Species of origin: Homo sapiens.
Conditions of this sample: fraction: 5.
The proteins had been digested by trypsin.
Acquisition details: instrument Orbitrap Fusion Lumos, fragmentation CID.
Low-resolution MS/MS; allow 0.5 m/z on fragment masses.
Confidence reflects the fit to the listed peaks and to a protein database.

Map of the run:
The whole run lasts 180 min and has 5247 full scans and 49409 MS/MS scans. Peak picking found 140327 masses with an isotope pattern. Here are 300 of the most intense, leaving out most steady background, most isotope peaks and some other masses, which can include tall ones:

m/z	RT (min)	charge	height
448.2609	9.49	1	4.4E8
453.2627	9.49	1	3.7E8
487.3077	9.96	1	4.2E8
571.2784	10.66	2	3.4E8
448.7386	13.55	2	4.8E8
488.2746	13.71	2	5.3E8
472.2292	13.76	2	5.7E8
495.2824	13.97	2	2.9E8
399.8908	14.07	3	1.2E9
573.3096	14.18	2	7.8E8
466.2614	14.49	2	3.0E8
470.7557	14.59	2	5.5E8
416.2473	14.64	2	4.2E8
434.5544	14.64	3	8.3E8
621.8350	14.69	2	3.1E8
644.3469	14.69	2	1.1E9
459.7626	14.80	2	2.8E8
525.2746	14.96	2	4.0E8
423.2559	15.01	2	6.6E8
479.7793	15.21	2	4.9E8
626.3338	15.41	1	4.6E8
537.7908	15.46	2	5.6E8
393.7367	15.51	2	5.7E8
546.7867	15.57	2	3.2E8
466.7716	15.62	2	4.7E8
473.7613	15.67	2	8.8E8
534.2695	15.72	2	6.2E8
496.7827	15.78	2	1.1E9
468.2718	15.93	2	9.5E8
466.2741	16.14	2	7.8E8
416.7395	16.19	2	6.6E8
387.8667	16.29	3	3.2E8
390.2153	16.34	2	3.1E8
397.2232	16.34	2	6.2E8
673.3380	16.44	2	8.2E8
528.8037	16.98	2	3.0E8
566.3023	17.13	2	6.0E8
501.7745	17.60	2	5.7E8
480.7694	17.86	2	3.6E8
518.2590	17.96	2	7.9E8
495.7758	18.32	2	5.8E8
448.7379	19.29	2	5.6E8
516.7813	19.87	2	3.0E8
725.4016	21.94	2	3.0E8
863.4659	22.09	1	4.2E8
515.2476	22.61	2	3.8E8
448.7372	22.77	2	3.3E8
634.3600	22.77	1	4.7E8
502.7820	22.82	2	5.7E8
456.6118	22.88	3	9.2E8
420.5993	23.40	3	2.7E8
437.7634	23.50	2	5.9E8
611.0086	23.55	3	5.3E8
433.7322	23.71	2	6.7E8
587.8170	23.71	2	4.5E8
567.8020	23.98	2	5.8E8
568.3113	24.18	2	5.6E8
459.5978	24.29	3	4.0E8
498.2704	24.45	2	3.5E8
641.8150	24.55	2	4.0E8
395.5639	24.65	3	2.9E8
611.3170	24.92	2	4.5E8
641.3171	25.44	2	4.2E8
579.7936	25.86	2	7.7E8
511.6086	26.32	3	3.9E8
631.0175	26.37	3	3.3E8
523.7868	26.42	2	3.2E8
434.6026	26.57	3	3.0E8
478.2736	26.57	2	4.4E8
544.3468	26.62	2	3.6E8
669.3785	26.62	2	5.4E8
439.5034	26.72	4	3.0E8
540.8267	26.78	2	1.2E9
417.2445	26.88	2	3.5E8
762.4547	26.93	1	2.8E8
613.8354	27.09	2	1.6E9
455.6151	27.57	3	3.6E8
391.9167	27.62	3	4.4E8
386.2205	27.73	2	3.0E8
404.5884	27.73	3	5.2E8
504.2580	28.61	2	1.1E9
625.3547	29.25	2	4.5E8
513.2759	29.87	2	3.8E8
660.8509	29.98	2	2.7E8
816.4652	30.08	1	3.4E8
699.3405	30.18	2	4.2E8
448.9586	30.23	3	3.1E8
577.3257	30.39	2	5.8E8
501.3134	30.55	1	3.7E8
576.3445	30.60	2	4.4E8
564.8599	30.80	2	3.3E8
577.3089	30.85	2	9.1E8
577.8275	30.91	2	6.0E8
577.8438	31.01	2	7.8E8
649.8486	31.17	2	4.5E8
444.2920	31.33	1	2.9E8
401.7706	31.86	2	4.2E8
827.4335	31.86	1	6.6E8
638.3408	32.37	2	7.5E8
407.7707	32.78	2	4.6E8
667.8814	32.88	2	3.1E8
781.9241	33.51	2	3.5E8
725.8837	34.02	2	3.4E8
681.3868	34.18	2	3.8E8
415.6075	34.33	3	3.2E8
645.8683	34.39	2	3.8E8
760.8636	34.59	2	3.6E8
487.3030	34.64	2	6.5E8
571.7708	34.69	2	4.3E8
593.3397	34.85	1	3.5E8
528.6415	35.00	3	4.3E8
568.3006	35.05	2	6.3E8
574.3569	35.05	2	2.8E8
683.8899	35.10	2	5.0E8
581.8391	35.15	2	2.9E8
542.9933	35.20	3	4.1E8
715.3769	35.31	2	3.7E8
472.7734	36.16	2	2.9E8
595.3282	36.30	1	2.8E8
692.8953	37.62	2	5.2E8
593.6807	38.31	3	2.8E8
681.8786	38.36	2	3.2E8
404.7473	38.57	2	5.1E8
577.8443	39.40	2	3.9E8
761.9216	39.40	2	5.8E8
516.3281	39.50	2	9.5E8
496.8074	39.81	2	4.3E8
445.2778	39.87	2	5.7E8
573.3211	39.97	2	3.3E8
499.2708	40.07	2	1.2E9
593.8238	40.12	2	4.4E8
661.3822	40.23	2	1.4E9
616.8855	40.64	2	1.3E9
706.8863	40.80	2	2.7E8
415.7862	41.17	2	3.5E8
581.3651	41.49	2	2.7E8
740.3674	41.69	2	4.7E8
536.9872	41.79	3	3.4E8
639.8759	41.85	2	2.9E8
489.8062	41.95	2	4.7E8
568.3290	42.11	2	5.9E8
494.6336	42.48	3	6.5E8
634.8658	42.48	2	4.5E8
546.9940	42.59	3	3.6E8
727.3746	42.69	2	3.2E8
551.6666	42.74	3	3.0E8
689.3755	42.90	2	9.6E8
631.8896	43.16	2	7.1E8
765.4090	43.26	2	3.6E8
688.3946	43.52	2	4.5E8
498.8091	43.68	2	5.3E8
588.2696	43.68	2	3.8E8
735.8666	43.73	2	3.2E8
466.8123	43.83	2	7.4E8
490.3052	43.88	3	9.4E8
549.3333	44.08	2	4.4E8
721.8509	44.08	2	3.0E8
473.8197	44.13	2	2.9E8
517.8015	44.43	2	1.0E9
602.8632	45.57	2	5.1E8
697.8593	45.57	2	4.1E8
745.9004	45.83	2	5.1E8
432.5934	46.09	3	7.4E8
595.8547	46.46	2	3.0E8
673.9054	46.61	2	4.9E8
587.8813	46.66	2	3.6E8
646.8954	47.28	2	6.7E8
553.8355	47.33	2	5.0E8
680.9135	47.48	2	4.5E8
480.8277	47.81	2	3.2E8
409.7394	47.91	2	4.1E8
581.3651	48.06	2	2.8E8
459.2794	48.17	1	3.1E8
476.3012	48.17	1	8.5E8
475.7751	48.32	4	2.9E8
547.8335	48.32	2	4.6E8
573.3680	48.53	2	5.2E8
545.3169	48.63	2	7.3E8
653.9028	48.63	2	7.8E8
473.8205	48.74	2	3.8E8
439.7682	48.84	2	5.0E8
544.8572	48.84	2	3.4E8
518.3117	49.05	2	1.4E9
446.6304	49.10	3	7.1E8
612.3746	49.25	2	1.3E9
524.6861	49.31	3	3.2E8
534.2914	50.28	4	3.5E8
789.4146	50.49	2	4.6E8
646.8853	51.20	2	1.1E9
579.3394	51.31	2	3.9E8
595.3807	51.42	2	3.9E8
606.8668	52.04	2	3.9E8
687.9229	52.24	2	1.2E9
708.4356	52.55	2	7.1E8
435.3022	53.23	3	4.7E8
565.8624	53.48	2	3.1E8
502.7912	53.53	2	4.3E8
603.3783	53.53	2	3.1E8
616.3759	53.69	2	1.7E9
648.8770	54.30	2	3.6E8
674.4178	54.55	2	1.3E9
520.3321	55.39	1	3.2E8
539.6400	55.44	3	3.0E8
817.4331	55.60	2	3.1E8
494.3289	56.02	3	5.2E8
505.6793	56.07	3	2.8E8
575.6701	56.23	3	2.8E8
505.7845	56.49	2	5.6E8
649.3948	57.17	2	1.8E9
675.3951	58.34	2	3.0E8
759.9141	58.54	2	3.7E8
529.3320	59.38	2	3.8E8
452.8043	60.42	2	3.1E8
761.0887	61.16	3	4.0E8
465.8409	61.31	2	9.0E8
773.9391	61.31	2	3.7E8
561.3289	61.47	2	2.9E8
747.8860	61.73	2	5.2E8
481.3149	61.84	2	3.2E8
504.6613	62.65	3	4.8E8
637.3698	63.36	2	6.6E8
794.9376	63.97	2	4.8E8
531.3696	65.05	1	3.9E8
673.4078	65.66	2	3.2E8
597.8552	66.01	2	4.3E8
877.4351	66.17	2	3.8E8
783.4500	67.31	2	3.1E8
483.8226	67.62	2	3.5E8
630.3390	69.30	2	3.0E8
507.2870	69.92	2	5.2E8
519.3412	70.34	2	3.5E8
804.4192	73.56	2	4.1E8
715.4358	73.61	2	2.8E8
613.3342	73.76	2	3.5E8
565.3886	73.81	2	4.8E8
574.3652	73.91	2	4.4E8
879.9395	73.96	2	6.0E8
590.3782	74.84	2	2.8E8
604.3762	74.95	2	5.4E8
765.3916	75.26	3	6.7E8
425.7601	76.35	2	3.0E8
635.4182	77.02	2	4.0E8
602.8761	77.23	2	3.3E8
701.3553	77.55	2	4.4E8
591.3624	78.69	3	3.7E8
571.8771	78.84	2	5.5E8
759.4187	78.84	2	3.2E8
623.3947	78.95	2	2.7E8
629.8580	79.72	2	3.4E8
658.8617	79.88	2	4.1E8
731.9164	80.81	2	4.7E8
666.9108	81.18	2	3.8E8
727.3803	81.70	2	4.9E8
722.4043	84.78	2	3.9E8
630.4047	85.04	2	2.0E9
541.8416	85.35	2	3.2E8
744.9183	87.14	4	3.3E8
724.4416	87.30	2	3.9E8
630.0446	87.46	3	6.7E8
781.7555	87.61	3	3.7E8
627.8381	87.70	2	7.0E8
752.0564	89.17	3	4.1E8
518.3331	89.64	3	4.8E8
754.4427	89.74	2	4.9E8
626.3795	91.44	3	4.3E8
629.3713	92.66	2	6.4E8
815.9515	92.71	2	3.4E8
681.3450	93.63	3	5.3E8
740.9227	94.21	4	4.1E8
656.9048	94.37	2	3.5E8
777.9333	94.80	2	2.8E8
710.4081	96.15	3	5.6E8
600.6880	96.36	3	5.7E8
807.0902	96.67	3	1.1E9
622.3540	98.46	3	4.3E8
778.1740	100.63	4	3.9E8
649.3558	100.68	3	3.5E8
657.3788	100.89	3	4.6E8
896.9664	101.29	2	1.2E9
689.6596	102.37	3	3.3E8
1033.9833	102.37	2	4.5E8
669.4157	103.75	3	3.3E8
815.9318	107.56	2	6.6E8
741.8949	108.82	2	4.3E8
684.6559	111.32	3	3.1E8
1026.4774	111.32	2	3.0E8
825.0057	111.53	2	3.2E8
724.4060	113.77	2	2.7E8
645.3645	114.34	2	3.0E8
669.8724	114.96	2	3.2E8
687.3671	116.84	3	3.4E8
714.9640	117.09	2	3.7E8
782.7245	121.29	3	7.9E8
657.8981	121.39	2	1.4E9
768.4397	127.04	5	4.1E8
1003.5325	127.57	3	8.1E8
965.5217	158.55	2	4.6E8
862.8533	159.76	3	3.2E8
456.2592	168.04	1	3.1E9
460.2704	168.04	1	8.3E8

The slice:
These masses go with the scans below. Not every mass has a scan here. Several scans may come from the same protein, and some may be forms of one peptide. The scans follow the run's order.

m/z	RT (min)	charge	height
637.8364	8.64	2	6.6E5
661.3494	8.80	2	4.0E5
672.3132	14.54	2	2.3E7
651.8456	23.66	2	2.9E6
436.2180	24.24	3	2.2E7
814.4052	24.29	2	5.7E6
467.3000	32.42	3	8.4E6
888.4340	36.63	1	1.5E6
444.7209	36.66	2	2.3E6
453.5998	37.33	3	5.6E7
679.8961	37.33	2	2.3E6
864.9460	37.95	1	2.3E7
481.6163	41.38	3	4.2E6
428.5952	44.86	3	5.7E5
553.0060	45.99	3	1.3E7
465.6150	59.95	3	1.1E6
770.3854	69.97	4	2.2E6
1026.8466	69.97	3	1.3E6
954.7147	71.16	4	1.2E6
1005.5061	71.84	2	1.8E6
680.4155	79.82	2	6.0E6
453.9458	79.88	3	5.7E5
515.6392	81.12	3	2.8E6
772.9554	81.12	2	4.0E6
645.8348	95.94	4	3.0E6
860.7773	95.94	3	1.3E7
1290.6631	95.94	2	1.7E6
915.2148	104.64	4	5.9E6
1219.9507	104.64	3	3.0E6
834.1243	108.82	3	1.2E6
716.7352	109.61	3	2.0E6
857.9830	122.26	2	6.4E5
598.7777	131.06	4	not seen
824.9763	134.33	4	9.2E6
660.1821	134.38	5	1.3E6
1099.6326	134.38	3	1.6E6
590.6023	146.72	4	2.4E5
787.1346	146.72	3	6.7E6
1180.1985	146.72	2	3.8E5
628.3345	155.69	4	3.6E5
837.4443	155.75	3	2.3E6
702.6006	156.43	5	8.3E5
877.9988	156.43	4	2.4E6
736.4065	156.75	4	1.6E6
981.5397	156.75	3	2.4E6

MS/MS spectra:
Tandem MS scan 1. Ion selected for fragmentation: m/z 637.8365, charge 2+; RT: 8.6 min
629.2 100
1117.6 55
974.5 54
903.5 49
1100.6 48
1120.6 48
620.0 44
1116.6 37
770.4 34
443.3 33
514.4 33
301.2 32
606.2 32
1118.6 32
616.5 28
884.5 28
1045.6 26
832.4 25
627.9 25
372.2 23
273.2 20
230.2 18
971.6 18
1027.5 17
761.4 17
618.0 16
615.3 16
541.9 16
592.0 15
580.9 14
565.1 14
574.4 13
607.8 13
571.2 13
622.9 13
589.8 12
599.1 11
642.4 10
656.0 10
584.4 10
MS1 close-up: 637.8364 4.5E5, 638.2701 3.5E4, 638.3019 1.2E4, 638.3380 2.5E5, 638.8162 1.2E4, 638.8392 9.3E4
Ion assignments: a1 = 273.2, b1 = 301.2, b2 = 372.2, b3 = 443.3, b4 = 514.4, y5-H2O = 615.3, precursor-H2O 2+ = 629.2, b5 = 642.4, y6 = 761.4, b6 = 770.4, y7 = 832.4, b7 = 884.5, y8 = 903.5, b8 = 971.6, y9 = 974.5, b9 = 1100.6
Candidate: [+229.1629]-AAAAQQNSER (near certain)

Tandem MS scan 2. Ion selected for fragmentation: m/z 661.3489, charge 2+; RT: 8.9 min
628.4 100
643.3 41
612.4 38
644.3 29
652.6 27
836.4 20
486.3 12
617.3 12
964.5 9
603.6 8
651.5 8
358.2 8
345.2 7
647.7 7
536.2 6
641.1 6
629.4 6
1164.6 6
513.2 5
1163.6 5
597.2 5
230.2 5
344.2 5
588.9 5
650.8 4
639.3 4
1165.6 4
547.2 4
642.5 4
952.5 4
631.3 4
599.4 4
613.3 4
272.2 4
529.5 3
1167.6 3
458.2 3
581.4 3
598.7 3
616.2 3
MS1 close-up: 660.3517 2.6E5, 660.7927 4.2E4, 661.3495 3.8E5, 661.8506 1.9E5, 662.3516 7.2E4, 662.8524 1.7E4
Ion assignments: b1 = 358.2, a2 = 458.2, b2 = 486.3, precursor-H2O 2+ = 652.6, y8 = 836.4, y9 = 964.5
Candidate: [+229.1629]-QQPTSTTSSR (toss-up)

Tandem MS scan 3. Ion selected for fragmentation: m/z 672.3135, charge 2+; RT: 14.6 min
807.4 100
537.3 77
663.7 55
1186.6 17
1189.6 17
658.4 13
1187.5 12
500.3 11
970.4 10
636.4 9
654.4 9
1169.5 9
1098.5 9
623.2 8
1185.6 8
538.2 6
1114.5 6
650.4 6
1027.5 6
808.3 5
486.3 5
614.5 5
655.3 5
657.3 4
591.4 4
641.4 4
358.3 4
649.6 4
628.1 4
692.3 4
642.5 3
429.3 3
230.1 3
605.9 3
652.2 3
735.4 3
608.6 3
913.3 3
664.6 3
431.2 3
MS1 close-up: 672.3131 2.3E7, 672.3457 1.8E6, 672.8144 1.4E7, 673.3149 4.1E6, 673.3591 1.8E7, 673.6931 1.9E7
Ion assignments: b2 = 431.2, y4 = 537.3, y4 isotope = 538.2, b3 = 591.4, y5 = 652.2, precursor-H2O 2+ = 663.7, b4 = 692.3, y6-H2O = 735.4, b5 = 807.4, b5 isotope = 808.3, y7 = 913.3, b6 = 970.4, y8 = 1027.5, b7 = 1098.5, b8 = 1169.5
Candidate: [+229.1629]-SNC[+57.0215]TDYQAR (near certain)

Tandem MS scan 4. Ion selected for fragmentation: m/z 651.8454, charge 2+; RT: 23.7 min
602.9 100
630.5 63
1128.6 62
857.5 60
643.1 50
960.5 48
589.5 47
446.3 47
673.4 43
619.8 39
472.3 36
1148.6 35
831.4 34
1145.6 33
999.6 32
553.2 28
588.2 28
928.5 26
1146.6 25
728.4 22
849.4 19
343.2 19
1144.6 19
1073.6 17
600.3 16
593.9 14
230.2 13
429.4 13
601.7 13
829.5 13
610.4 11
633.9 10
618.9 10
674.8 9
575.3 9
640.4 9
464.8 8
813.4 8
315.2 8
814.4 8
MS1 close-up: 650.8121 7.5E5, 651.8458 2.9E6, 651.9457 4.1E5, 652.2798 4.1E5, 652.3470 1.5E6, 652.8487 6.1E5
Ion assignments: a1 = 315.2, b1 = 343.2, y4 = 446.3, b2 = 472.3, y5 = 575.3, b3 = 600.3, precursor-H2O 2+ = 643.1, b4 = 728.4, y7-H2O = 813.4, a5 = 829.5, y7 = 831.4, b5 = 857.5, b6 = 928.5, y8 = 960.5, b7 = 999.6, b8 = 1128.6
Candidate: [+229.1629]-LEQQEAAER (near certain)

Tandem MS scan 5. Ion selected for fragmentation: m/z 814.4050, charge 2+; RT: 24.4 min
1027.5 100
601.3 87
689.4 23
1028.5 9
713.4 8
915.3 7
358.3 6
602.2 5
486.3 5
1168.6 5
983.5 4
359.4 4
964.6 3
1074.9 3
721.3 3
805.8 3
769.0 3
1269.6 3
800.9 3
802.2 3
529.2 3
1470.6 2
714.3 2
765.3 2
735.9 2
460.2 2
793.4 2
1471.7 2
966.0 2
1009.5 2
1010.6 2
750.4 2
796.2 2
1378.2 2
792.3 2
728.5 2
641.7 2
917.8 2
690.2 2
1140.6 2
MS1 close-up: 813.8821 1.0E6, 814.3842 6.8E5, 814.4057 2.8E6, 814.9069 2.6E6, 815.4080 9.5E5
Ion assignments: b1 = 358.3, y4 = 460.2, b2 = 486.3, b3 = 601.3, b3 isotope = 602.2, y7 = 713.4, y7 isotope = 714.3, b6 = 915.3, y10-H2O = 1009.5, y10 = 1027.5, y10 isotope = 1028.5, b9 = 1168.6, b10 = 1269.6
Candidate: [+229.1629]-QQDPGC[+57.0215]PGVTPSR (near certain)

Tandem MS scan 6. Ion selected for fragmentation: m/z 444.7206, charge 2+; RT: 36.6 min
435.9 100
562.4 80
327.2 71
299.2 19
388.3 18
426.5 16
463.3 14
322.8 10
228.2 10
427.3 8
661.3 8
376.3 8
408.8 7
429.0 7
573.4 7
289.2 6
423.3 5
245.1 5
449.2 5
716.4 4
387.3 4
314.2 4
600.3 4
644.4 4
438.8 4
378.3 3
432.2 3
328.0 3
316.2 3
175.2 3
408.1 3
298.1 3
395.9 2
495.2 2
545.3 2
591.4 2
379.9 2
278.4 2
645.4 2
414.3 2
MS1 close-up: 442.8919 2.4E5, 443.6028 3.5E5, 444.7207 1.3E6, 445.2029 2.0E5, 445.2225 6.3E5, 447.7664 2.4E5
Ion assignments: y1 = 175.2, b2 = 228.2, y2 = 289.2, a3 = 299.2, b3 = 327.2, y6 2+ = 388.3, b4-NH3 = 423.3, y3-NH3 = 432.2, precursor-H2O 2+ = 435.9, y3 = 449.2, y4-NH3 = 545.3, y4 = 562.4, b5 = 600.3, y5-NH3 = 644.4, y5 = 661.3
Candidate: [+42.0106]-ANVLC[+57.0215]NR (near certain)

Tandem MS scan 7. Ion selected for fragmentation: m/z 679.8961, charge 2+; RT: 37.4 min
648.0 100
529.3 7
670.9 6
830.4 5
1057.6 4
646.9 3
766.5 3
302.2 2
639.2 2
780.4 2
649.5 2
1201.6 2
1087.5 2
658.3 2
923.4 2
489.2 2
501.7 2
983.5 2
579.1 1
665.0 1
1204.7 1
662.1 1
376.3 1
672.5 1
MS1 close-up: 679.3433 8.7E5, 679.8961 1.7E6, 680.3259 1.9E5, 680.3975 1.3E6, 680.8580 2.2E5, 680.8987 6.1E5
Ion assignments: b3 = 529.3, precursor-H2O 2+ = 670.9, y5 = 830.4, b7 = 983.5
Candidate: [+229.1629]-IADM[+15.9949]GHLK[+229.1629] (very likely)

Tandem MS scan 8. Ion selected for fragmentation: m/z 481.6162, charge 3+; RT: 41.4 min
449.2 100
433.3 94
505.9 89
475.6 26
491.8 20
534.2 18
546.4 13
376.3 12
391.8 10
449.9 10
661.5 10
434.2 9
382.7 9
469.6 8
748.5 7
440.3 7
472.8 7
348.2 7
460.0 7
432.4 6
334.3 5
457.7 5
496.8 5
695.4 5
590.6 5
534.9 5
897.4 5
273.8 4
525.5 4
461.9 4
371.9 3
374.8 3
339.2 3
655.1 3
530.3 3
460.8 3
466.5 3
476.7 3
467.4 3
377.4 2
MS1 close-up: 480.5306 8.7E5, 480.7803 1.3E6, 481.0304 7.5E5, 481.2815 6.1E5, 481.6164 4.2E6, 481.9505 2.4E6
Ion assignments: y3 2+ = 273.8, b5 2+ = 348.2, y5 2+ = 374.8, y1 = 376.3, y1 isotope = 377.4, b6-H2O 2+ = 382.7, b6 2+ = 391.8, y2 = 433.3, y2 isotope = 434.2, b7-H2O 2+ = 440.3, b7 2+ = 449.2, precursor-H2O 3+ = 475.6, b8-H2O 2+ = 496.8, b8 2+ = 505.9, b9 2+ = 534.2, y3 = 546.4, y4 = 661.5, b5 = 695.4, y5 = 748.5, b7 = 897.4
Candidate: [+229.1629]-HGGTLSDLGK[+229.1629] (near certain)

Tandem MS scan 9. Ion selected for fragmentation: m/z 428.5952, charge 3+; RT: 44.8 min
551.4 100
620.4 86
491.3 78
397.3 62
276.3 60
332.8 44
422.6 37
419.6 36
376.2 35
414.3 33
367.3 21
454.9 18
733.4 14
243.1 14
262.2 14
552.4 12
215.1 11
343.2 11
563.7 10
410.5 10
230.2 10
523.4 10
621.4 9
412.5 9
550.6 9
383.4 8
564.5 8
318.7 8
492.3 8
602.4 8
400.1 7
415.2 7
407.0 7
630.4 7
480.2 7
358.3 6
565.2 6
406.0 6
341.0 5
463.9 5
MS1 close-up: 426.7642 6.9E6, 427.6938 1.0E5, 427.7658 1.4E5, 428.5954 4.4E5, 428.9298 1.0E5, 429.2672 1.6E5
Ion assignments: b3 2+ = 276.3, b4 2+ = 332.8, b1 = 343.2, y4 2+ = 367.3, y1 = 376.2, b5 2+ = 397.3, b2 = 414.3, b2 isotope = 415.2, precursor-H2O 3+ = 422.6, b6 2+ = 454.9, y2 = 491.3, y2 isotope = 492.3, a3 = 523.4, b3 = 551.4, b3 isotope = 552.4, y3-H2O = 602.4, y3 = 620.4, y3 isotope = 621.4, y4 = 733.4
Candidate: [+229.1629]-LAHLEDK[+229.1629] (near certain)

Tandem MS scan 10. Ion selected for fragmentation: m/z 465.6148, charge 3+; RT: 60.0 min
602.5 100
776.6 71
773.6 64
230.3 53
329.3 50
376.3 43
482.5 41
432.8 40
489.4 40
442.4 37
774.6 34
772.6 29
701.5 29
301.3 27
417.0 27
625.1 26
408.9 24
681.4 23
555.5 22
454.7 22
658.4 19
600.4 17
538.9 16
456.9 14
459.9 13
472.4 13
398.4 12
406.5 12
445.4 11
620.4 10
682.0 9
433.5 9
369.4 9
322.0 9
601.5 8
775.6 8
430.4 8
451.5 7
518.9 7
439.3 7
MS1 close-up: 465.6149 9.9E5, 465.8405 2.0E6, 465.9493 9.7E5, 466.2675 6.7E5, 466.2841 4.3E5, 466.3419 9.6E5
Ion assignments: nothing assigned
Candidate: unidentified

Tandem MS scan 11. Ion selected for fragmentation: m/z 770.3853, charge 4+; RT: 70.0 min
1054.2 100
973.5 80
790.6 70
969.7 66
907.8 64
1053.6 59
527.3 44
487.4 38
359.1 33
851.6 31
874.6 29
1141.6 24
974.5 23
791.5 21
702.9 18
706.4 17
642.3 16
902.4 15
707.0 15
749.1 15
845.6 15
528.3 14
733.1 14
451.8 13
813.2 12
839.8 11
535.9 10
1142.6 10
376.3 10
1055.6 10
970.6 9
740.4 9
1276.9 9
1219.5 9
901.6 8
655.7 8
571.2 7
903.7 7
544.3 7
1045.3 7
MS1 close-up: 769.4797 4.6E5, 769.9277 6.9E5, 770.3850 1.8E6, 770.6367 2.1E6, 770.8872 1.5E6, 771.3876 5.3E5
Ion assignments: y3 = 359.1, b7 2+ = 451.8, b8 2+ = 487.4, y5 = 527.3, y5 isotope = 528.3, b9 2+ = 535.9, b3 = 544.3, b10 2+ = 571.2, y6 = 642.3, b14-H2O 2+ = 740.4, b7 = 902.4, y16 2+ = 969.7, b8 = 973.5, b8 isotope = 974.5, y18-NH3 2+ = 1045.3, y18 2+ = 1053.6, b10 = 1141.6, b10 isotope = 1142.6, b20 2+ = 1219.5, b21 2+ = 1276.9
Candidate: [+229.1629]-SLNGGDEAPAPASTPQEDK[+229.1629]LDPAPEN (very likely)

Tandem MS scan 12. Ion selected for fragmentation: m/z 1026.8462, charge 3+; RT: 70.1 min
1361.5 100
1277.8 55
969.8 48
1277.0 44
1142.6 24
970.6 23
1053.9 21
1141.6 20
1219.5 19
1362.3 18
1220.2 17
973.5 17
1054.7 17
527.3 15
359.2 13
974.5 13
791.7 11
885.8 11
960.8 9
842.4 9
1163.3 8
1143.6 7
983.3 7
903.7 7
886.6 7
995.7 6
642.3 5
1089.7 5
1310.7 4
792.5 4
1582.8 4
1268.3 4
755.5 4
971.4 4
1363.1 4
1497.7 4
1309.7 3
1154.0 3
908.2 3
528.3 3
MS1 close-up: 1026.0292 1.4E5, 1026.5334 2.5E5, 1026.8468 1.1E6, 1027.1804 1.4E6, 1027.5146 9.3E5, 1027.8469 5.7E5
Same neutral mass as scan 11, in a different charge state and at about the same time. Shared peaks include scan 11's b10, b20 2+, b21 2+, y3, y5, y6, y16 2+ and y18 2+.
Ion assignments: y3 = 359.2, y5 = 527.3, y5 isotope = 528.3, y6 = 642.3, y12 2+ = 791.7, y13 2+ = 842.4, y14 2+ = 885.8, y16-H2O 2+ or y16-NH3 2+ = 960.8, y16 2+ = 969.8, b8 = 973.5, b8 isotope = 974.5, y18 2+ = 1053.9, b10 = 1141.6, b20 2+ = 1219.5, b21 2+ = 1277.0, b12 = 1309.7, b14 = 1497.7
Candidate: [+229.1629]-SLNGGDEAPAPASTPQEDK[+229.1629]LDPAPEN (very likely)

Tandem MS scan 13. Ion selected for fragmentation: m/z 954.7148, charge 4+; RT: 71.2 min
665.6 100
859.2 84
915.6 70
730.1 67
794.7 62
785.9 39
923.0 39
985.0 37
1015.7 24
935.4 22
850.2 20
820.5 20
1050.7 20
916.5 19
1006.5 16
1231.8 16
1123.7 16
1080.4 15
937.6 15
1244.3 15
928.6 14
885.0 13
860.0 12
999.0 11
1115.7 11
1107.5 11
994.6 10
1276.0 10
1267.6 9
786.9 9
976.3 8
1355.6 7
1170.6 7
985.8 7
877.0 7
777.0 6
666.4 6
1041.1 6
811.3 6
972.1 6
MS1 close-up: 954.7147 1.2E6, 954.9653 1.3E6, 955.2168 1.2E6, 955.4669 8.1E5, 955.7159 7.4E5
Ion assignments: y7 2+ = 665.6, y8 2+ = 730.1, b12 2+ = 785.9, y9 2+ = 794.7, b13-H2O 2+ = 820.5, y10 2+ = 859.2, b14-H2O 2+ = 885.0, y11 2+ = 915.6, b15-H2O 2+ = 928.6, b6 = 935.4, b15 2+ or y20 3+ = 937.6, y12 2+ = 972.1, b16-H2O 2+ = 985.0, b7 = 1006.5, y13 2+ = 1015.7, b17 2+ = 1050.7, y14 2+ = 1080.4, b8 = 1107.5, y15 2+ = 1123.7, b19-H2O 2+ = 1170.6, y17 2+ = 1231.8, b20 2+ = 1244.3, b9 = 1267.6, y19 2+ = 1355.6
Candidate: [+229.1629]-SISC[+57.0215]EEATC[+57.0215]SDTSESILEEEPQENQK[+229.1629]K[+229.1629] (near certain)

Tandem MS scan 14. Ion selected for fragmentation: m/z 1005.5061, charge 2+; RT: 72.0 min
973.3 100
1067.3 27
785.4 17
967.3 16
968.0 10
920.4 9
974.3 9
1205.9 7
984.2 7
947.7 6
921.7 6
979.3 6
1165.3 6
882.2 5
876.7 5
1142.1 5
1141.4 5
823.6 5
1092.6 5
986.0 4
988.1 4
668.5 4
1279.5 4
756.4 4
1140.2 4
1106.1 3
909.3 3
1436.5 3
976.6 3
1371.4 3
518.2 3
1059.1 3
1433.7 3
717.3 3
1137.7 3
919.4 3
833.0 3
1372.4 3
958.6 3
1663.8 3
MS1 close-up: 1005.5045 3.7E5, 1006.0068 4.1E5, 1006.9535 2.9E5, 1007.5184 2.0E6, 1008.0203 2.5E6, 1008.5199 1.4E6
Ion assignments: nothing assigned
Candidate: no peptide assigned

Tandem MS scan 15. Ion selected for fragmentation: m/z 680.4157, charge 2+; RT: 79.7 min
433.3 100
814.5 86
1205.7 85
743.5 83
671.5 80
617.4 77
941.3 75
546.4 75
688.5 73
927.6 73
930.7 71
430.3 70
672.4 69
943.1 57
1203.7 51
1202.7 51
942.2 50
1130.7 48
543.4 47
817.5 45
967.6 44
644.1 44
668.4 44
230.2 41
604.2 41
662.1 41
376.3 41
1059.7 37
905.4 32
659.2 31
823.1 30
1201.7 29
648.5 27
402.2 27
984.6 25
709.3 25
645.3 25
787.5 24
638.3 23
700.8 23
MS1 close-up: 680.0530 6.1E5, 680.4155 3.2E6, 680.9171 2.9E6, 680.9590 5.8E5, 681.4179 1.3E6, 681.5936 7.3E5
Ion assignments: y1 = 376.3, a2 = 402.2, b2 = 430.3, y2 = 433.3, b3 = 543.4, y3 = 546.4, y4 = 617.4, precursor-H2O 2+ = 671.5, y5 = 688.5, b5 = 743.5, b6 = 814.5, y6 = 817.5, b7 = 927.6, y7 = 930.7, b8 = 984.6, y8 = 1059.7
Candidate: [+229.1629]-AELEAALGK[+229.1629] (near certain)

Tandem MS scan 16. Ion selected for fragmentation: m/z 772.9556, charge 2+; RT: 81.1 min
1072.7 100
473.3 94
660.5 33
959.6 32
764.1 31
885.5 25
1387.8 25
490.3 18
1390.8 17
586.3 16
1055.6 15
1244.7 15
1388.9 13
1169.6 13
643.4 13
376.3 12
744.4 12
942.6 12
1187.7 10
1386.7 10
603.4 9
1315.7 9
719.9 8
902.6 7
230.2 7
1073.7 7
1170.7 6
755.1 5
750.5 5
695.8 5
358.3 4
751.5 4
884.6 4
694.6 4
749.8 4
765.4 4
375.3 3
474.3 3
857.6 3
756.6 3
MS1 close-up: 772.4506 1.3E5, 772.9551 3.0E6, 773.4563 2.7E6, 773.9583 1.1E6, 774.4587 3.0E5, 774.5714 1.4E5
Ion assignments: y1 = 376.3, b3 = 473.3, b3 isotope = 474.3, y2 = 490.3, b4 = 586.3, y3 = 603.4, b5 = 643.4, y4 = 660.5, a6 = 744.4, y5-NH3 = 756.6, precursor-H2O 2+ = 764.1, a7 = 857.6, y6-H2O = 884.6, b7 = 885.5, y6 = 902.6, b8 = 942.6, y7 = 959.6, b9 = 1055.6, y8 = 1072.7, y8 isotope = 1073.7, b10 = 1169.6, y9 = 1187.7, y10 = 1244.7
Candidate: [+229.1629]-AGDLGEIGLNK[+229.1629] (near certain)

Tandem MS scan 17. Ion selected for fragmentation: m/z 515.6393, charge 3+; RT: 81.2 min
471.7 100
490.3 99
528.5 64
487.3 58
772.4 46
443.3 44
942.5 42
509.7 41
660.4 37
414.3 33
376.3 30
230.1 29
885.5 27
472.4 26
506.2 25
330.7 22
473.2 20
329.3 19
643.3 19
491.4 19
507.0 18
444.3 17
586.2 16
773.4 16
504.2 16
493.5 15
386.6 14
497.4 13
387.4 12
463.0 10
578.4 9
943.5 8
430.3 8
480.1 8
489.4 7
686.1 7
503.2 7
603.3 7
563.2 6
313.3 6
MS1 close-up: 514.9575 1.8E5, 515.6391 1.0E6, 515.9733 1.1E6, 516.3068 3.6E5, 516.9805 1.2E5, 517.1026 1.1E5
Same neutral mass as scan 16, in a different charge state and at about the same time. The peaks in common include scan 16's b4, b5, b7, b8, y1, y2, y3 and y4.
Ion assignments: b5-H2O 2+ = 313.3, y4 2+ = 330.7, y1 = 376.3, b6 2+ = 386.6, b7 2+ = 443.3, b8-H2O 2+ = 463.0, b8 2+ = 471.7, y7 2+ = 480.1, y2 = 490.3, y2 isotope = 491.4, precursor-H2O 3+ = 509.7, b9 2+ = 528.5, b4 = 586.2, y3 = 603.3, b5 = 643.3, y4 = 660.4, b6 = 772.4, b6 isotope = 773.4, b7 = 885.5, b8 = 942.5, b8 isotope = 943.5
Candidate: [+229.1629]-AGDLGEIGLNK[+229.1629] (near certain)

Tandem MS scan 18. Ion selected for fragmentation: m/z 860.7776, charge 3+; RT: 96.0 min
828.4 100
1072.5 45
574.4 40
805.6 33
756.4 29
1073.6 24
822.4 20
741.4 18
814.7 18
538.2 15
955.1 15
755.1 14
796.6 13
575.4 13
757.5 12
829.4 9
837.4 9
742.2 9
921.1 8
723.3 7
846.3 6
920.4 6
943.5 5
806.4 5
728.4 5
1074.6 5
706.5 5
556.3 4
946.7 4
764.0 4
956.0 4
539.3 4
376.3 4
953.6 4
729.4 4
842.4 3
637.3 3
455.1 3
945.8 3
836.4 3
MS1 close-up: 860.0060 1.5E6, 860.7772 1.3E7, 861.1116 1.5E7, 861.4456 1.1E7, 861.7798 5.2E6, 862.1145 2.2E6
Ion assignments: y1 = 376.3, y3-H2O = 556.3, y3 = 574.4, y3 isotope = 575.4, y4-H2O = 723.3, b4 = 728.4, y4 = 741.4, y4 isotope = 742.2, y11 2+ or b11-H2O 2+ = 755.1, y5-H3PO4 = 756.4, y5-H3PO4 isotope = 757.5, b11 2+ = 764.0, b12-H2O 2+ = 805.6, b12 2+ = 814.7, precursor-H3PO4 3+ = 828.4, y5-H2O = 836.4, y5-NH3 = 837.4, b5 = 842.4, b14 2+ = 920.4, b6 = 943.5, y6 = 953.6, b15-H3PO4 2+ = 955.1, b7 = 1072.5, b7 isotope = 1073.6
Candidate: [+229.1629]-QEQINTEPLEDTVLS[+79.9663]PTK[+229.1629] (near certain)

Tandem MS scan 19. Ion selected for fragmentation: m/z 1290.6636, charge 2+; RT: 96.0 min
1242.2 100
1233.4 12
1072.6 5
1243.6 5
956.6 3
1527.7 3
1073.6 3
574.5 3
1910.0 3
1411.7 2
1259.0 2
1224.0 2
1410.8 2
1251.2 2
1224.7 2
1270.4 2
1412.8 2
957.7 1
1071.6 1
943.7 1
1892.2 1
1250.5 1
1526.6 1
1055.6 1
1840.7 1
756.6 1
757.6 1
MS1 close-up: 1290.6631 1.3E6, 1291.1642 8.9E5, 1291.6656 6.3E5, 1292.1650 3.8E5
Ion assignments: y3 = 574.5, y5-H3PO4 = 756.6, y7-H3PO4 = 956.6, y7-H3PO4 isotope = 957.7, y8-H3PO4 = 1071.6, b7 = 1072.6, b7 isotope = 1073.6, y11-H3PO4 = 1410.8
Candidate: [+229.1629]-QEQINTEPLEDTVLS[+79.9663]PTK[+229.1629] (likely)

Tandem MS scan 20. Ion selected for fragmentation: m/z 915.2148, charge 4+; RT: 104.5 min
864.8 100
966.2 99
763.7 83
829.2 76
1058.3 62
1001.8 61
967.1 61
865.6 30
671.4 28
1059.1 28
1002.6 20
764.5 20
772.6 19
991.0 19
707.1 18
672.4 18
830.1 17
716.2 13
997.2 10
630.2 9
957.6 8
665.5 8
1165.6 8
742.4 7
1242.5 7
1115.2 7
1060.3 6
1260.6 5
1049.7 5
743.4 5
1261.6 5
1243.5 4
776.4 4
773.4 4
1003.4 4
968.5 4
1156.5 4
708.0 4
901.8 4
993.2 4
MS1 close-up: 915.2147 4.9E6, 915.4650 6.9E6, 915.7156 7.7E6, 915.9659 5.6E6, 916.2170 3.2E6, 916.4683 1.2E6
Ion assignments: b11 2+ = 665.5, y6 = 671.4, b12 2+ = 716.2, y7 = 742.4, b13 2+ = 772.6, b5 = 776.4, y8 or b14 2+ = 829.2, y20 2+ = 966.2, y21 2+ = 1001.8, y22 2+ = 1058.3
Candidate: [+229.1629]-VLSSC[+57.0215]PQAGEATLLAPSTEAGGGLTC[+57.0215]ASAPQGTLR (toss-up)

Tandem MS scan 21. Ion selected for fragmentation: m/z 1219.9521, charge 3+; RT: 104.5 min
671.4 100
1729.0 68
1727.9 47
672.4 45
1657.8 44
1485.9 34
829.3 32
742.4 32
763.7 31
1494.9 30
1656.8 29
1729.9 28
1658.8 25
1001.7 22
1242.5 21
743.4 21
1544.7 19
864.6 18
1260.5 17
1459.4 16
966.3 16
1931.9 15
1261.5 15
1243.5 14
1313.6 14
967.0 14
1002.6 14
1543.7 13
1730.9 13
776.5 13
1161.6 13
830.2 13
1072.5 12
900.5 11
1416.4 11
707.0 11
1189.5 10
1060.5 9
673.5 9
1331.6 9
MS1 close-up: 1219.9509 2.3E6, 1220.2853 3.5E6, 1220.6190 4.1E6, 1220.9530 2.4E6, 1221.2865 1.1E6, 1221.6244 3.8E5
Ion assignments: y6 = 671.4, y6 isotope = 672.4, y7 = 742.4, b5 = 776.5, y8 = 829.3, y8 isotope = 830.2, b15 2+ = 864.6, y9 = 900.5, y20 2+ = 966.3, y21 2+ = 1001.7, y10 = 1060.5, b8 = 1072.5, y11 = 1161.6, y13-H2O = 1313.6, y13 = 1331.6, b13 = 1543.7, b14 = 1656.8, b15 = 1727.9
Candidate: [+229.1629]-VLSSC[+57.0215]PQAGEATLLAPSTEAGGGLTC[+57.0215]ASAPQGTLR (very likely)

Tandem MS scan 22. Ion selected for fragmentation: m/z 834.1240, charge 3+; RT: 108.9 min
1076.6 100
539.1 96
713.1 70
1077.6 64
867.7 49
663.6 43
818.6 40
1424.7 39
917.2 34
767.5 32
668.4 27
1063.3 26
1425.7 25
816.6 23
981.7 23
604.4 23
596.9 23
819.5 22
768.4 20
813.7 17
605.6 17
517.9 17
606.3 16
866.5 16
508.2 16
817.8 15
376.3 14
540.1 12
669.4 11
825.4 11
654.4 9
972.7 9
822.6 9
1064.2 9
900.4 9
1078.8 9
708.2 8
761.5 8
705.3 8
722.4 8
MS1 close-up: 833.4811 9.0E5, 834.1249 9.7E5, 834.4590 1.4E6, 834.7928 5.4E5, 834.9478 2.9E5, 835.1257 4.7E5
Ion assignments: y1 = 376.3, y7 2+ = 539.1, b10-H2O 2+ = 596.9, b4 = 604.4, b11-H2O 2+ = 654.4, b11 2+ = 663.6, y3 = 668.4, y3 isotope = 669.4, b5 = 705.3, b12 2+ = 713.1, b13 2+ = 761.5, y4 = 767.5, y4 isotope = 768.4, y5 = 866.5, b15 2+ = 867.7, b16 2+ = 917.2, b17-H2O 2+ = 972.7, b17 2+ = 981.7, b18 2+ = 1063.3, y7 = 1076.6, y7 isotope = 1077.6, b12 = 1424.7, b12 isotope = 1425.7
Candidate: [+229.1629]-SSTVTLSM[+15.9949]SADVPLVVEYK[+229.1629] (near certain)

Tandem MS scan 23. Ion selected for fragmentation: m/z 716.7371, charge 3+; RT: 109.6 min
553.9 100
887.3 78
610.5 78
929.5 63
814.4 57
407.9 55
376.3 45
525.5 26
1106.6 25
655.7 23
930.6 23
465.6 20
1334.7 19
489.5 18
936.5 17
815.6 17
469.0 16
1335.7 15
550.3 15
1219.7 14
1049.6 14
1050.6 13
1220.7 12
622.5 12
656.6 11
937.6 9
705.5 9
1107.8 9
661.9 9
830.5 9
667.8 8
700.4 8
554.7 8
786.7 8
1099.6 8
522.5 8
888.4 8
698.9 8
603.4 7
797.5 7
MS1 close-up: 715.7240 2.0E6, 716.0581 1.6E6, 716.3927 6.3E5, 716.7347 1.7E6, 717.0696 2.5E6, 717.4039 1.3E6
Ion assignments: y1 = 376.3, y5 2+ = 407.9, b6 2+ = 469.0, y2 = 489.5, b7 2+ = 525.5, y8 2+ = 550.3, b8 2+ = 553.9, y3 = 603.4, b9 2+ = 610.5, b10 2+ = 667.8, y4-NH3 = 700.4, y5-NH3 = 797.5, y5 = 814.4, b14 2+ = 887.3, y6 = 929.5, y6 isotope = 930.6, b6 = 936.5, b6 isotope = 937.6, b7 = 1049.6, y8 = 1099.6, b8 = 1106.6, b9 = 1219.7, b9 isotope = 1220.7, b10 = 1334.7, b10 isotope = 1335.7
Candidate: [+229.1629]-ELYTEALGIDPNNIK[+229.1629] (near certain)

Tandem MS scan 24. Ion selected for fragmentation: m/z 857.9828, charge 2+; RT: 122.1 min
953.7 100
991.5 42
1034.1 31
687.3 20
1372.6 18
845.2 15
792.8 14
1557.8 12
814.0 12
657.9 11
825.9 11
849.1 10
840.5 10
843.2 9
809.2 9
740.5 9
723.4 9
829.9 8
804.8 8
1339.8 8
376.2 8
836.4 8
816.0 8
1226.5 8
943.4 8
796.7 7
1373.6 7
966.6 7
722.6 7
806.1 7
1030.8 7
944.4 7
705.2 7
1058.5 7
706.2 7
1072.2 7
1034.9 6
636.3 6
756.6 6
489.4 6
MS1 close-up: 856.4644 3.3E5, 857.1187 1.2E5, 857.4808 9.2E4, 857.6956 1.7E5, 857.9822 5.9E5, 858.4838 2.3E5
Ion assignments: y1 = 376.2, y2 = 489.4, y3 = 636.3, y10 2+ = 687.3, y5 = 836.4, precursor-H2O 2+ = 849.1, b7-NH3 = 991.5, b9 = 1226.5, b10 = 1339.8, y10 = 1372.6, y10 isotope = 1373.6
Candidate: [+229.1629]-LFNGSMEAFIK[+229.1629] (near certain)

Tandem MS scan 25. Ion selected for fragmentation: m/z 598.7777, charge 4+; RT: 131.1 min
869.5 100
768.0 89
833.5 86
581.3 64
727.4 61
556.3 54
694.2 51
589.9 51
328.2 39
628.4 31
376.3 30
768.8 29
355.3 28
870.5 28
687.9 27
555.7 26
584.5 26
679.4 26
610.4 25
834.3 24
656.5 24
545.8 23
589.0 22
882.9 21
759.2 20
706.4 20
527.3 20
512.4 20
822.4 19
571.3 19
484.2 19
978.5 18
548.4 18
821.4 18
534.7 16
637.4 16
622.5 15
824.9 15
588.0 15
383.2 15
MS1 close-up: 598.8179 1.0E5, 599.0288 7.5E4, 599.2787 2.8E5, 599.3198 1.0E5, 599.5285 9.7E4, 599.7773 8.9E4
Ion assignments: nothing assigned
Candidate: not identified

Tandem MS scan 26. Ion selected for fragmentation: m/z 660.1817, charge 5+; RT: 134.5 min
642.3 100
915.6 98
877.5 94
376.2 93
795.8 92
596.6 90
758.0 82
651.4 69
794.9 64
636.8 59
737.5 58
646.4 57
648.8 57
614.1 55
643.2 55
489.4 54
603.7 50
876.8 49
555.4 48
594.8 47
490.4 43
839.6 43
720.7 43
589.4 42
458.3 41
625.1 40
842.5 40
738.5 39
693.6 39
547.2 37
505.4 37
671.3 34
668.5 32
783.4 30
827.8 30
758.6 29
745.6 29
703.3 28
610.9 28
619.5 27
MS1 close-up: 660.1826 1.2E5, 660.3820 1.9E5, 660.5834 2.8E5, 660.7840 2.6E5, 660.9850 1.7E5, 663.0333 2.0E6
Ion assignments: y1 = 376.2, y2 = 489.4, b3 = 555.4, b4 = 668.5, y4 = 703.3, b11 2+ = 720.7, b13 2+ = 842.5, y6 = 915.6
Candidate: [+229.1629]-LLVLEDENANVDEVELK[+229.1629]PDTLIK[+229.1629] (very likely)

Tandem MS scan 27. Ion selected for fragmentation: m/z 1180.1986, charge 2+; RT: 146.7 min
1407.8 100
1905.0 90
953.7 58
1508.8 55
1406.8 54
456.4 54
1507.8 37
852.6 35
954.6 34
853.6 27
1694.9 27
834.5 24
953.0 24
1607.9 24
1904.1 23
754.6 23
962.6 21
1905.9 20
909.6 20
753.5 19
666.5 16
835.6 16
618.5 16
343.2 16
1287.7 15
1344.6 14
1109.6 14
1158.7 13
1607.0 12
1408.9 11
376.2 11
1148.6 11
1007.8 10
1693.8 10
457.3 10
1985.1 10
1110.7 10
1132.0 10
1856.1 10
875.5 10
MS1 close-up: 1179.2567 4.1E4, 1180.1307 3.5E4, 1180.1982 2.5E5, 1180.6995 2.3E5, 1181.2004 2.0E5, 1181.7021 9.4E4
Ion assignments: b1 = 343.2, y1 = 376.2, b2 = 456.4, b2 isotope = 457.3, y3 = 618.5, b4 = 666.5, b5 = 753.5, y12 2+ = 754.6, b6-H2O = 834.5, b6-H2O isotope = 835.6, b6 = 852.6, y6 = 875.5, y16 2+ = 953.0, b7 = 953.7, b7 isotope = 954.6, y7 = 962.6, y8 = 1109.6, y8 isotope = 1110.7, y11 = 1406.8, y12 = 1507.8, y13 = 1607.0, y14 = 1693.8, y16 = 1904.1
Candidate: [+229.1629]-LLPLSVTPEAFSGTVIEK[+229.1629] (near certain)

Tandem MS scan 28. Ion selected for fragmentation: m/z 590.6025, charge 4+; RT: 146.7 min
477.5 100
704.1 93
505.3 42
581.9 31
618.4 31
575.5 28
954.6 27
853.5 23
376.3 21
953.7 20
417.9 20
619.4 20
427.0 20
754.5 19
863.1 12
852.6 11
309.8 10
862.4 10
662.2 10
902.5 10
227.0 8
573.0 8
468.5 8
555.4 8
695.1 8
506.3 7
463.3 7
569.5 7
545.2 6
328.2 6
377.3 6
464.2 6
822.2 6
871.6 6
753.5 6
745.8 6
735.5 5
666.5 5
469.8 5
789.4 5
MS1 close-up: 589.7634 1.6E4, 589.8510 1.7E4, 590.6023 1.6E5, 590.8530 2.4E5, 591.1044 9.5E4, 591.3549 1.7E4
The same neutral mass as scan 27, at another charge and at about the same time. Shared peaks include scan 27's b4, b5, b6, b7, y1, y3 and y12 2+.
Ion assignments: y3 2+ = 309.8, y1 = 376.3, y1 isotope = 377.3, b6 2+ = 427.0, b7 2+ = 477.5, y2 = 505.3, y2 isotope = 506.3, y8 2+ = 555.4, y3 = 618.4, b4 = 666.5, y11-H2O 2+ = 695.1, y11 2+ = 704.1, b5-H2O = 735.5, b5 = 753.5, y12 2+ = 754.5, b14 2+ = 822.2, b6 = 852.6, b15 2+ = 871.6, b7 = 953.7
Candidate: [+229.1629]-LLPLSVTPEAFSGTVIEK[+229.1629] (very likely)

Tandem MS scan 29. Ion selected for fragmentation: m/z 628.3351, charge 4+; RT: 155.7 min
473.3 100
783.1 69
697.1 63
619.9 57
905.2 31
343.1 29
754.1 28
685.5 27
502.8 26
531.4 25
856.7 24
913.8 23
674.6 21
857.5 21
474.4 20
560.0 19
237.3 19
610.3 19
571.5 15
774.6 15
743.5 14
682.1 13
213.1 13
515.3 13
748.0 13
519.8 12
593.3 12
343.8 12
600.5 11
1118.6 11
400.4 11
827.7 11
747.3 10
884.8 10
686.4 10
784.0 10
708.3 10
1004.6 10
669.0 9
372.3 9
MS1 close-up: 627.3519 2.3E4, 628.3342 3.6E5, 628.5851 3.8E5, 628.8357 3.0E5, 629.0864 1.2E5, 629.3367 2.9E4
Ion assignments: y2 2+ = 237.3, b5 2+ = 372.3, y5 2+ = 400.4, y2 = 473.3, y2 isotope = 474.4, b3 = 531.4, b10 2+ = 682.1, y4 = 685.5, y4 isotope = 686.4, y10 2+ = 697.1, b5 = 743.5, b11 2+ = 747.3, y11 2+ = 754.1, b12 2+ = 783.1, y12 2+ = 827.7, b13 2+ = 856.7, y13 2+ = 884.8, b14 2+ = 913.8, b7 = 1004.6, b8 = 1118.6
Candidate: [+229.1629]-DSVVLNFNPFMAFNPDPK[+229.1629] (very likely)

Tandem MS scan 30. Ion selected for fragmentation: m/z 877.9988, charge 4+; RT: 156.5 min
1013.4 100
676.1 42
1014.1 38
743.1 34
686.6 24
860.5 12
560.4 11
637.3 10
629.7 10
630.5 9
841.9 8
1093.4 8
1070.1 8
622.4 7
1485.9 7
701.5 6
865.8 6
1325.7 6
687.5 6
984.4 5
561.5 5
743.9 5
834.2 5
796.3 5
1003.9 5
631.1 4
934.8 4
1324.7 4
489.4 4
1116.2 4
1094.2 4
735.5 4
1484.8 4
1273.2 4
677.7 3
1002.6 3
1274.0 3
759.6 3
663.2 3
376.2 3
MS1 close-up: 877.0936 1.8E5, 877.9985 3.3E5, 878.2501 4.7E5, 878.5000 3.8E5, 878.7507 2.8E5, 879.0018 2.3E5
Ion assignments: y1 = 376.2, y3 = 560.4, y3 isotope = 561.5, b9 2+ = 629.7, b3 = 637.3, y14 3+ = 676.1, b10 2+ = 686.6, b11 2+ = 743.1, y11 2+ = 841.9, a6 = 860.5, y14 2+ = 1013.4, b15 2+ = 1093.4, b19-H2O 2+ = 1273.2, y10 = 1324.7, b11 = 1484.8
Candidate: [+229.1629]-EFMPPGLQELIPFVK[+229.1629]PAPIEQEPSK[+229.1629] (very likely)

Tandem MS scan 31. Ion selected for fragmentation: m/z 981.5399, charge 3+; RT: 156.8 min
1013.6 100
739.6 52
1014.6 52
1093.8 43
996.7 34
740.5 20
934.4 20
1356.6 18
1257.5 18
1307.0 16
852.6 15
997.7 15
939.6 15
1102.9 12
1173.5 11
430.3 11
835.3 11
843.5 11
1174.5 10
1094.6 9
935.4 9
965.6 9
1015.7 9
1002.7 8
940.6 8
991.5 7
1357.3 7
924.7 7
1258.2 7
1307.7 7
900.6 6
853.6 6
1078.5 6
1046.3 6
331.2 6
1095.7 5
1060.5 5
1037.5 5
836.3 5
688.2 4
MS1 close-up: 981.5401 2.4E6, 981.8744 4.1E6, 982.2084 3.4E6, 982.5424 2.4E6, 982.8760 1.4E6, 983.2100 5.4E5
Ion assignments: y3 = 331.2, y4 = 430.3, y7 = 739.6, y7 isotope = 740.5, b6 = 843.5, y8 = 852.6, y8 isotope = 853.6, b7 = 900.6, b15 2+ = 924.7, y9 = 939.6, y9 isotope = 940.6, y18 2+ = 965.6, y10 = 996.7, y10 isotope = 997.7, b17 2+ = 1002.7, b8 = 1013.6, b8 isotope = 1014.6, b18 2+ = 1046.3, b19-H2O 2+ = 1093.8, b19 2+ = 1102.9, b22 2+ = 1257.5, b23 2+ = 1307.0, y25 2+ = 1307.7, b24 2+ = 1356.6
Candidate: [+229.1629]-VMAQALGIPATEC[+57.0215]EFVGSLPVIVVGR (very likely)

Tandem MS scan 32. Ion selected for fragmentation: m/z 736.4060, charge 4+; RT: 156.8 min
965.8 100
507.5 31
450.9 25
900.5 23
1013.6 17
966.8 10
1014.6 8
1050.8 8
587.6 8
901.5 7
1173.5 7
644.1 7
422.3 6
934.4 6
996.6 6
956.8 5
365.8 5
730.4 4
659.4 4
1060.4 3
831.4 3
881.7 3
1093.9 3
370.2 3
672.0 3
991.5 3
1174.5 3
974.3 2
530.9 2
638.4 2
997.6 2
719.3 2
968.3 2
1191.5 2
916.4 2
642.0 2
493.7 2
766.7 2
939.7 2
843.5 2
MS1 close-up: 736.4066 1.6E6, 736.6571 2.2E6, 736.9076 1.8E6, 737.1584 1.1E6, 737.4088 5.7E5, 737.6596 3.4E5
Same neutral mass as scan 31, at another charge and at about the same time. The peaks in common include that scan's b6, b7, b8, y9 and y18 2+.
Ion assignments: b7 2+ = 450.9, b8 2+ = 507.5, b4 = 659.4, b5 = 730.4, b6 = 843.5, y16 2+ = 881.7, b7 = 900.5, b7 isotope = 901.5, y9 = 939.7, y18 2+ = 965.8, b8 = 1013.6, b8 isotope = 1014.6, y20 2+ = 1050.8
Candidate: [+229.1629]-VMAQALGIPATEC[+57.0215]EFVGSLPVIVVGR (near certain)

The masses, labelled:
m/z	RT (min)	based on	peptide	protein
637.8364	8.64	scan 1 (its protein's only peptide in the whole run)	[+229.1629]-AAAAQQNSER	BICC1 (rests on one peptide)
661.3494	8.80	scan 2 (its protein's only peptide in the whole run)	[+229.1629]-QQPTSTTSSR (uncertain)	HIPK2, if the peptide is right (rests on one peptide)
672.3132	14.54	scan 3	[+229.1629]-SNC[+57.0215]TDYQAR	SARS1
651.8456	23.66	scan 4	[+229.1629]-LEQQEAAER	LRRC45
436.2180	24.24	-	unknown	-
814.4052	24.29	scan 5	[+229.1629]-QQDPGC[+57.0215]PGVTPSR	PRAG1
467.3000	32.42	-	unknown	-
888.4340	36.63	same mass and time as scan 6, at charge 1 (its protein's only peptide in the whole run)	[+42.0106]-ANVLC[+57.0215]NR	MMADHC (rests on one peptide)
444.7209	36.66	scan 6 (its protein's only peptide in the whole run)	[+42.0106]-ANVLC[+57.0215]NR	MMADHC (rests on one peptide)
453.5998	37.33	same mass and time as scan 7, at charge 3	[+229.1629]-IADM[+15.9949]GHLK[+229.1629]	PCNA
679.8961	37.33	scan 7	[+229.1629]-IADM[+15.9949]GHLK[+229.1629]	PCNA
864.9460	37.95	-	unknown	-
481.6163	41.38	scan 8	[+229.1629]-HGGTLSDLGK[+229.1629]	VMA12
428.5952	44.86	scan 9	[+229.1629]-LAHLEDK[+229.1629]	LRRC45
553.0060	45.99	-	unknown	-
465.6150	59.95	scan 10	unknown	-
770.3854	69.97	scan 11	[+229.1629]-SLNGGDEAPAPASTPQEDK[+229.1629]LDPAPEN	DEF6
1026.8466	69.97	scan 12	[+229.1629]-SLNGGDEAPAPASTPQEDK[+229.1629]LDPAPEN	DEF6
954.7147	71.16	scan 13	[+229.1629]-SISC[+57.0215]EEATC[+57.0215]SDTSESILEEEPQENQK[+229.1629]K[+229.1629]	URI1
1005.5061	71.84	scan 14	unknown	-
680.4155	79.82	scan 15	[+229.1629]-AELEAALGK[+229.1629]	VMA12 (or a close relative)
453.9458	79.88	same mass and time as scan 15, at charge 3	[+229.1629]-AELEAALGK[+229.1629]	VMA12 (or a close relative)
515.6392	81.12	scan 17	[+229.1629]-AGDLGEIGLNK[+229.1629]	GPATCH1
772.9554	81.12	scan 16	[+229.1629]-AGDLGEIGLNK[+229.1629]	GPATCH1
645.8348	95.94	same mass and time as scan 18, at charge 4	[+229.1629]-QEQINTEPLEDTVLS[+79.9663]PTK[+229.1629]	POLR1G
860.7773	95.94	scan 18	[+229.1629]-QEQINTEPLEDTVLS[+79.9663]PTK[+229.1629]	POLR1G
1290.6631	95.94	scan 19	[+229.1629]-QEQINTEPLEDTVLS[+79.9663]PTK[+229.1629] (uncertain)	POLR1G, if the peptide is right
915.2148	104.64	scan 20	[+229.1629]-VLSSC[+57.0215]PQAGEATLLAPSTEAGGGLTC[+57.0215]ASAPQGTLR (uncertain)	POLR1G, if the peptide is right
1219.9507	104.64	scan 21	[+229.1629]-VLSSC[+57.0215]PQAGEATLLAPSTEAGGGLTC[+57.0215]ASAPQGTLR	POLR1G
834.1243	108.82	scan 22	[+229.1629]-SSTVTLSM[+15.9949]SADVPLVVEYK[+229.1629]	PCNA
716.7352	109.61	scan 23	[+229.1629]-ELYTEALGIDPNNIK[+229.1629]	DNAJC7
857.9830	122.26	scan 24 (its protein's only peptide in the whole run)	[+229.1629]-LFNGSMEAFIK[+229.1629]	SRGAP3 (rests on one peptide)
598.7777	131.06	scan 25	unknown	-
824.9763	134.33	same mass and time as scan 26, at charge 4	[+229.1629]-LLVLEDENANVDEVELK[+229.1629]PDTLIK[+229.1629]	CUL1
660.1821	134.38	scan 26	[+229.1629]-LLVLEDENANVDEVELK[+229.1629]PDTLIK[+229.1629]	CUL1
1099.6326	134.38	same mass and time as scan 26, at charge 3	[+229.1629]-LLVLEDENANVDEVELK[+229.1629]PDTLIK[+229.1629]	CUL1
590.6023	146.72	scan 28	[+229.1629]-LLPLSVTPEAFSGTVIEK[+229.1629]	URI1
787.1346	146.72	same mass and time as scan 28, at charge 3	[+229.1629]-LLPLSVTPEAFSGTVIEK[+229.1629]	URI1
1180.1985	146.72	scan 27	[+229.1629]-LLPLSVTPEAFSGTVIEK[+229.1629]	URI1
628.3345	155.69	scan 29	[+229.1629]-DSVVLNFNPFMAFNPDPK[+229.1629]	CPT2
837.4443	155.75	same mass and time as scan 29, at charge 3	[+229.1629]-DSVVLNFNPFMAFNPDPK[+229.1629]	CPT2
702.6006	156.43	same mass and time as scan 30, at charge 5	[+229.1629]-EFMPPGLQELIPFVK[+229.1629]PAPIEQEPSK[+229.1629]	SARS1
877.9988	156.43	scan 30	[+229.1629]-EFMPPGLQELIPFVK[+229.1629]PAPIEQEPSK[+229.1629]	SARS1
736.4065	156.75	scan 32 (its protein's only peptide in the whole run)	[+229.1629]-VMAQALGIPATEC[+57.0215]EFVGSLPVIVVGR	LPCAT4 (rests on one peptide)
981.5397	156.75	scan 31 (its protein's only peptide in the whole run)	[+229.1629]-VMAQALGIPATEC[+57.0215]EFVGSLPVIVVGR	LPCAT4 (rests on one peptide)

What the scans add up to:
- Scans 3 and 30: 2 peptides of Serine--tRNA ligase, cytoplasmic (SARS1, P49591). These scans cover residues 396-404 and 458-482 of its 514 residues.
- Scans 4 and 9: 2 peptides of Leucine-rich repeat-containing protein 45 (LRRC45, Q96CN5). These scans cover residues 346-354 and 502-508 of its 670 residues.
- Scans 7 and 22: 2 peptides of Proliferating cell nuclear antigen (PCNA, P12004). These scans cover residues 222-248 of its 261 residues.
- Scans 8 and 15: 2 peptides of Vacuolar ATPase assembly protein VMA12 (VMA12, Q8N511). These scans cover residues 32-40 and 129-138 of its 208 residues. 1 of the peptides could also come from a close relative.
- Scans 13, 27 and 28: 2 peptides of Unconventional prefoldin RPB5 interactor 1 (URI1, O94763). These scans cover residues 440-484 of its 535 residues.
- Scans 18 and 21: 2 peptides of DNA-directed RNA polymerase I subunit RPA34 (POLR1G, O15446). These scans cover residues 82-116 and 271-288 of its 510 residues. Scans 19 and 20 may belong here too.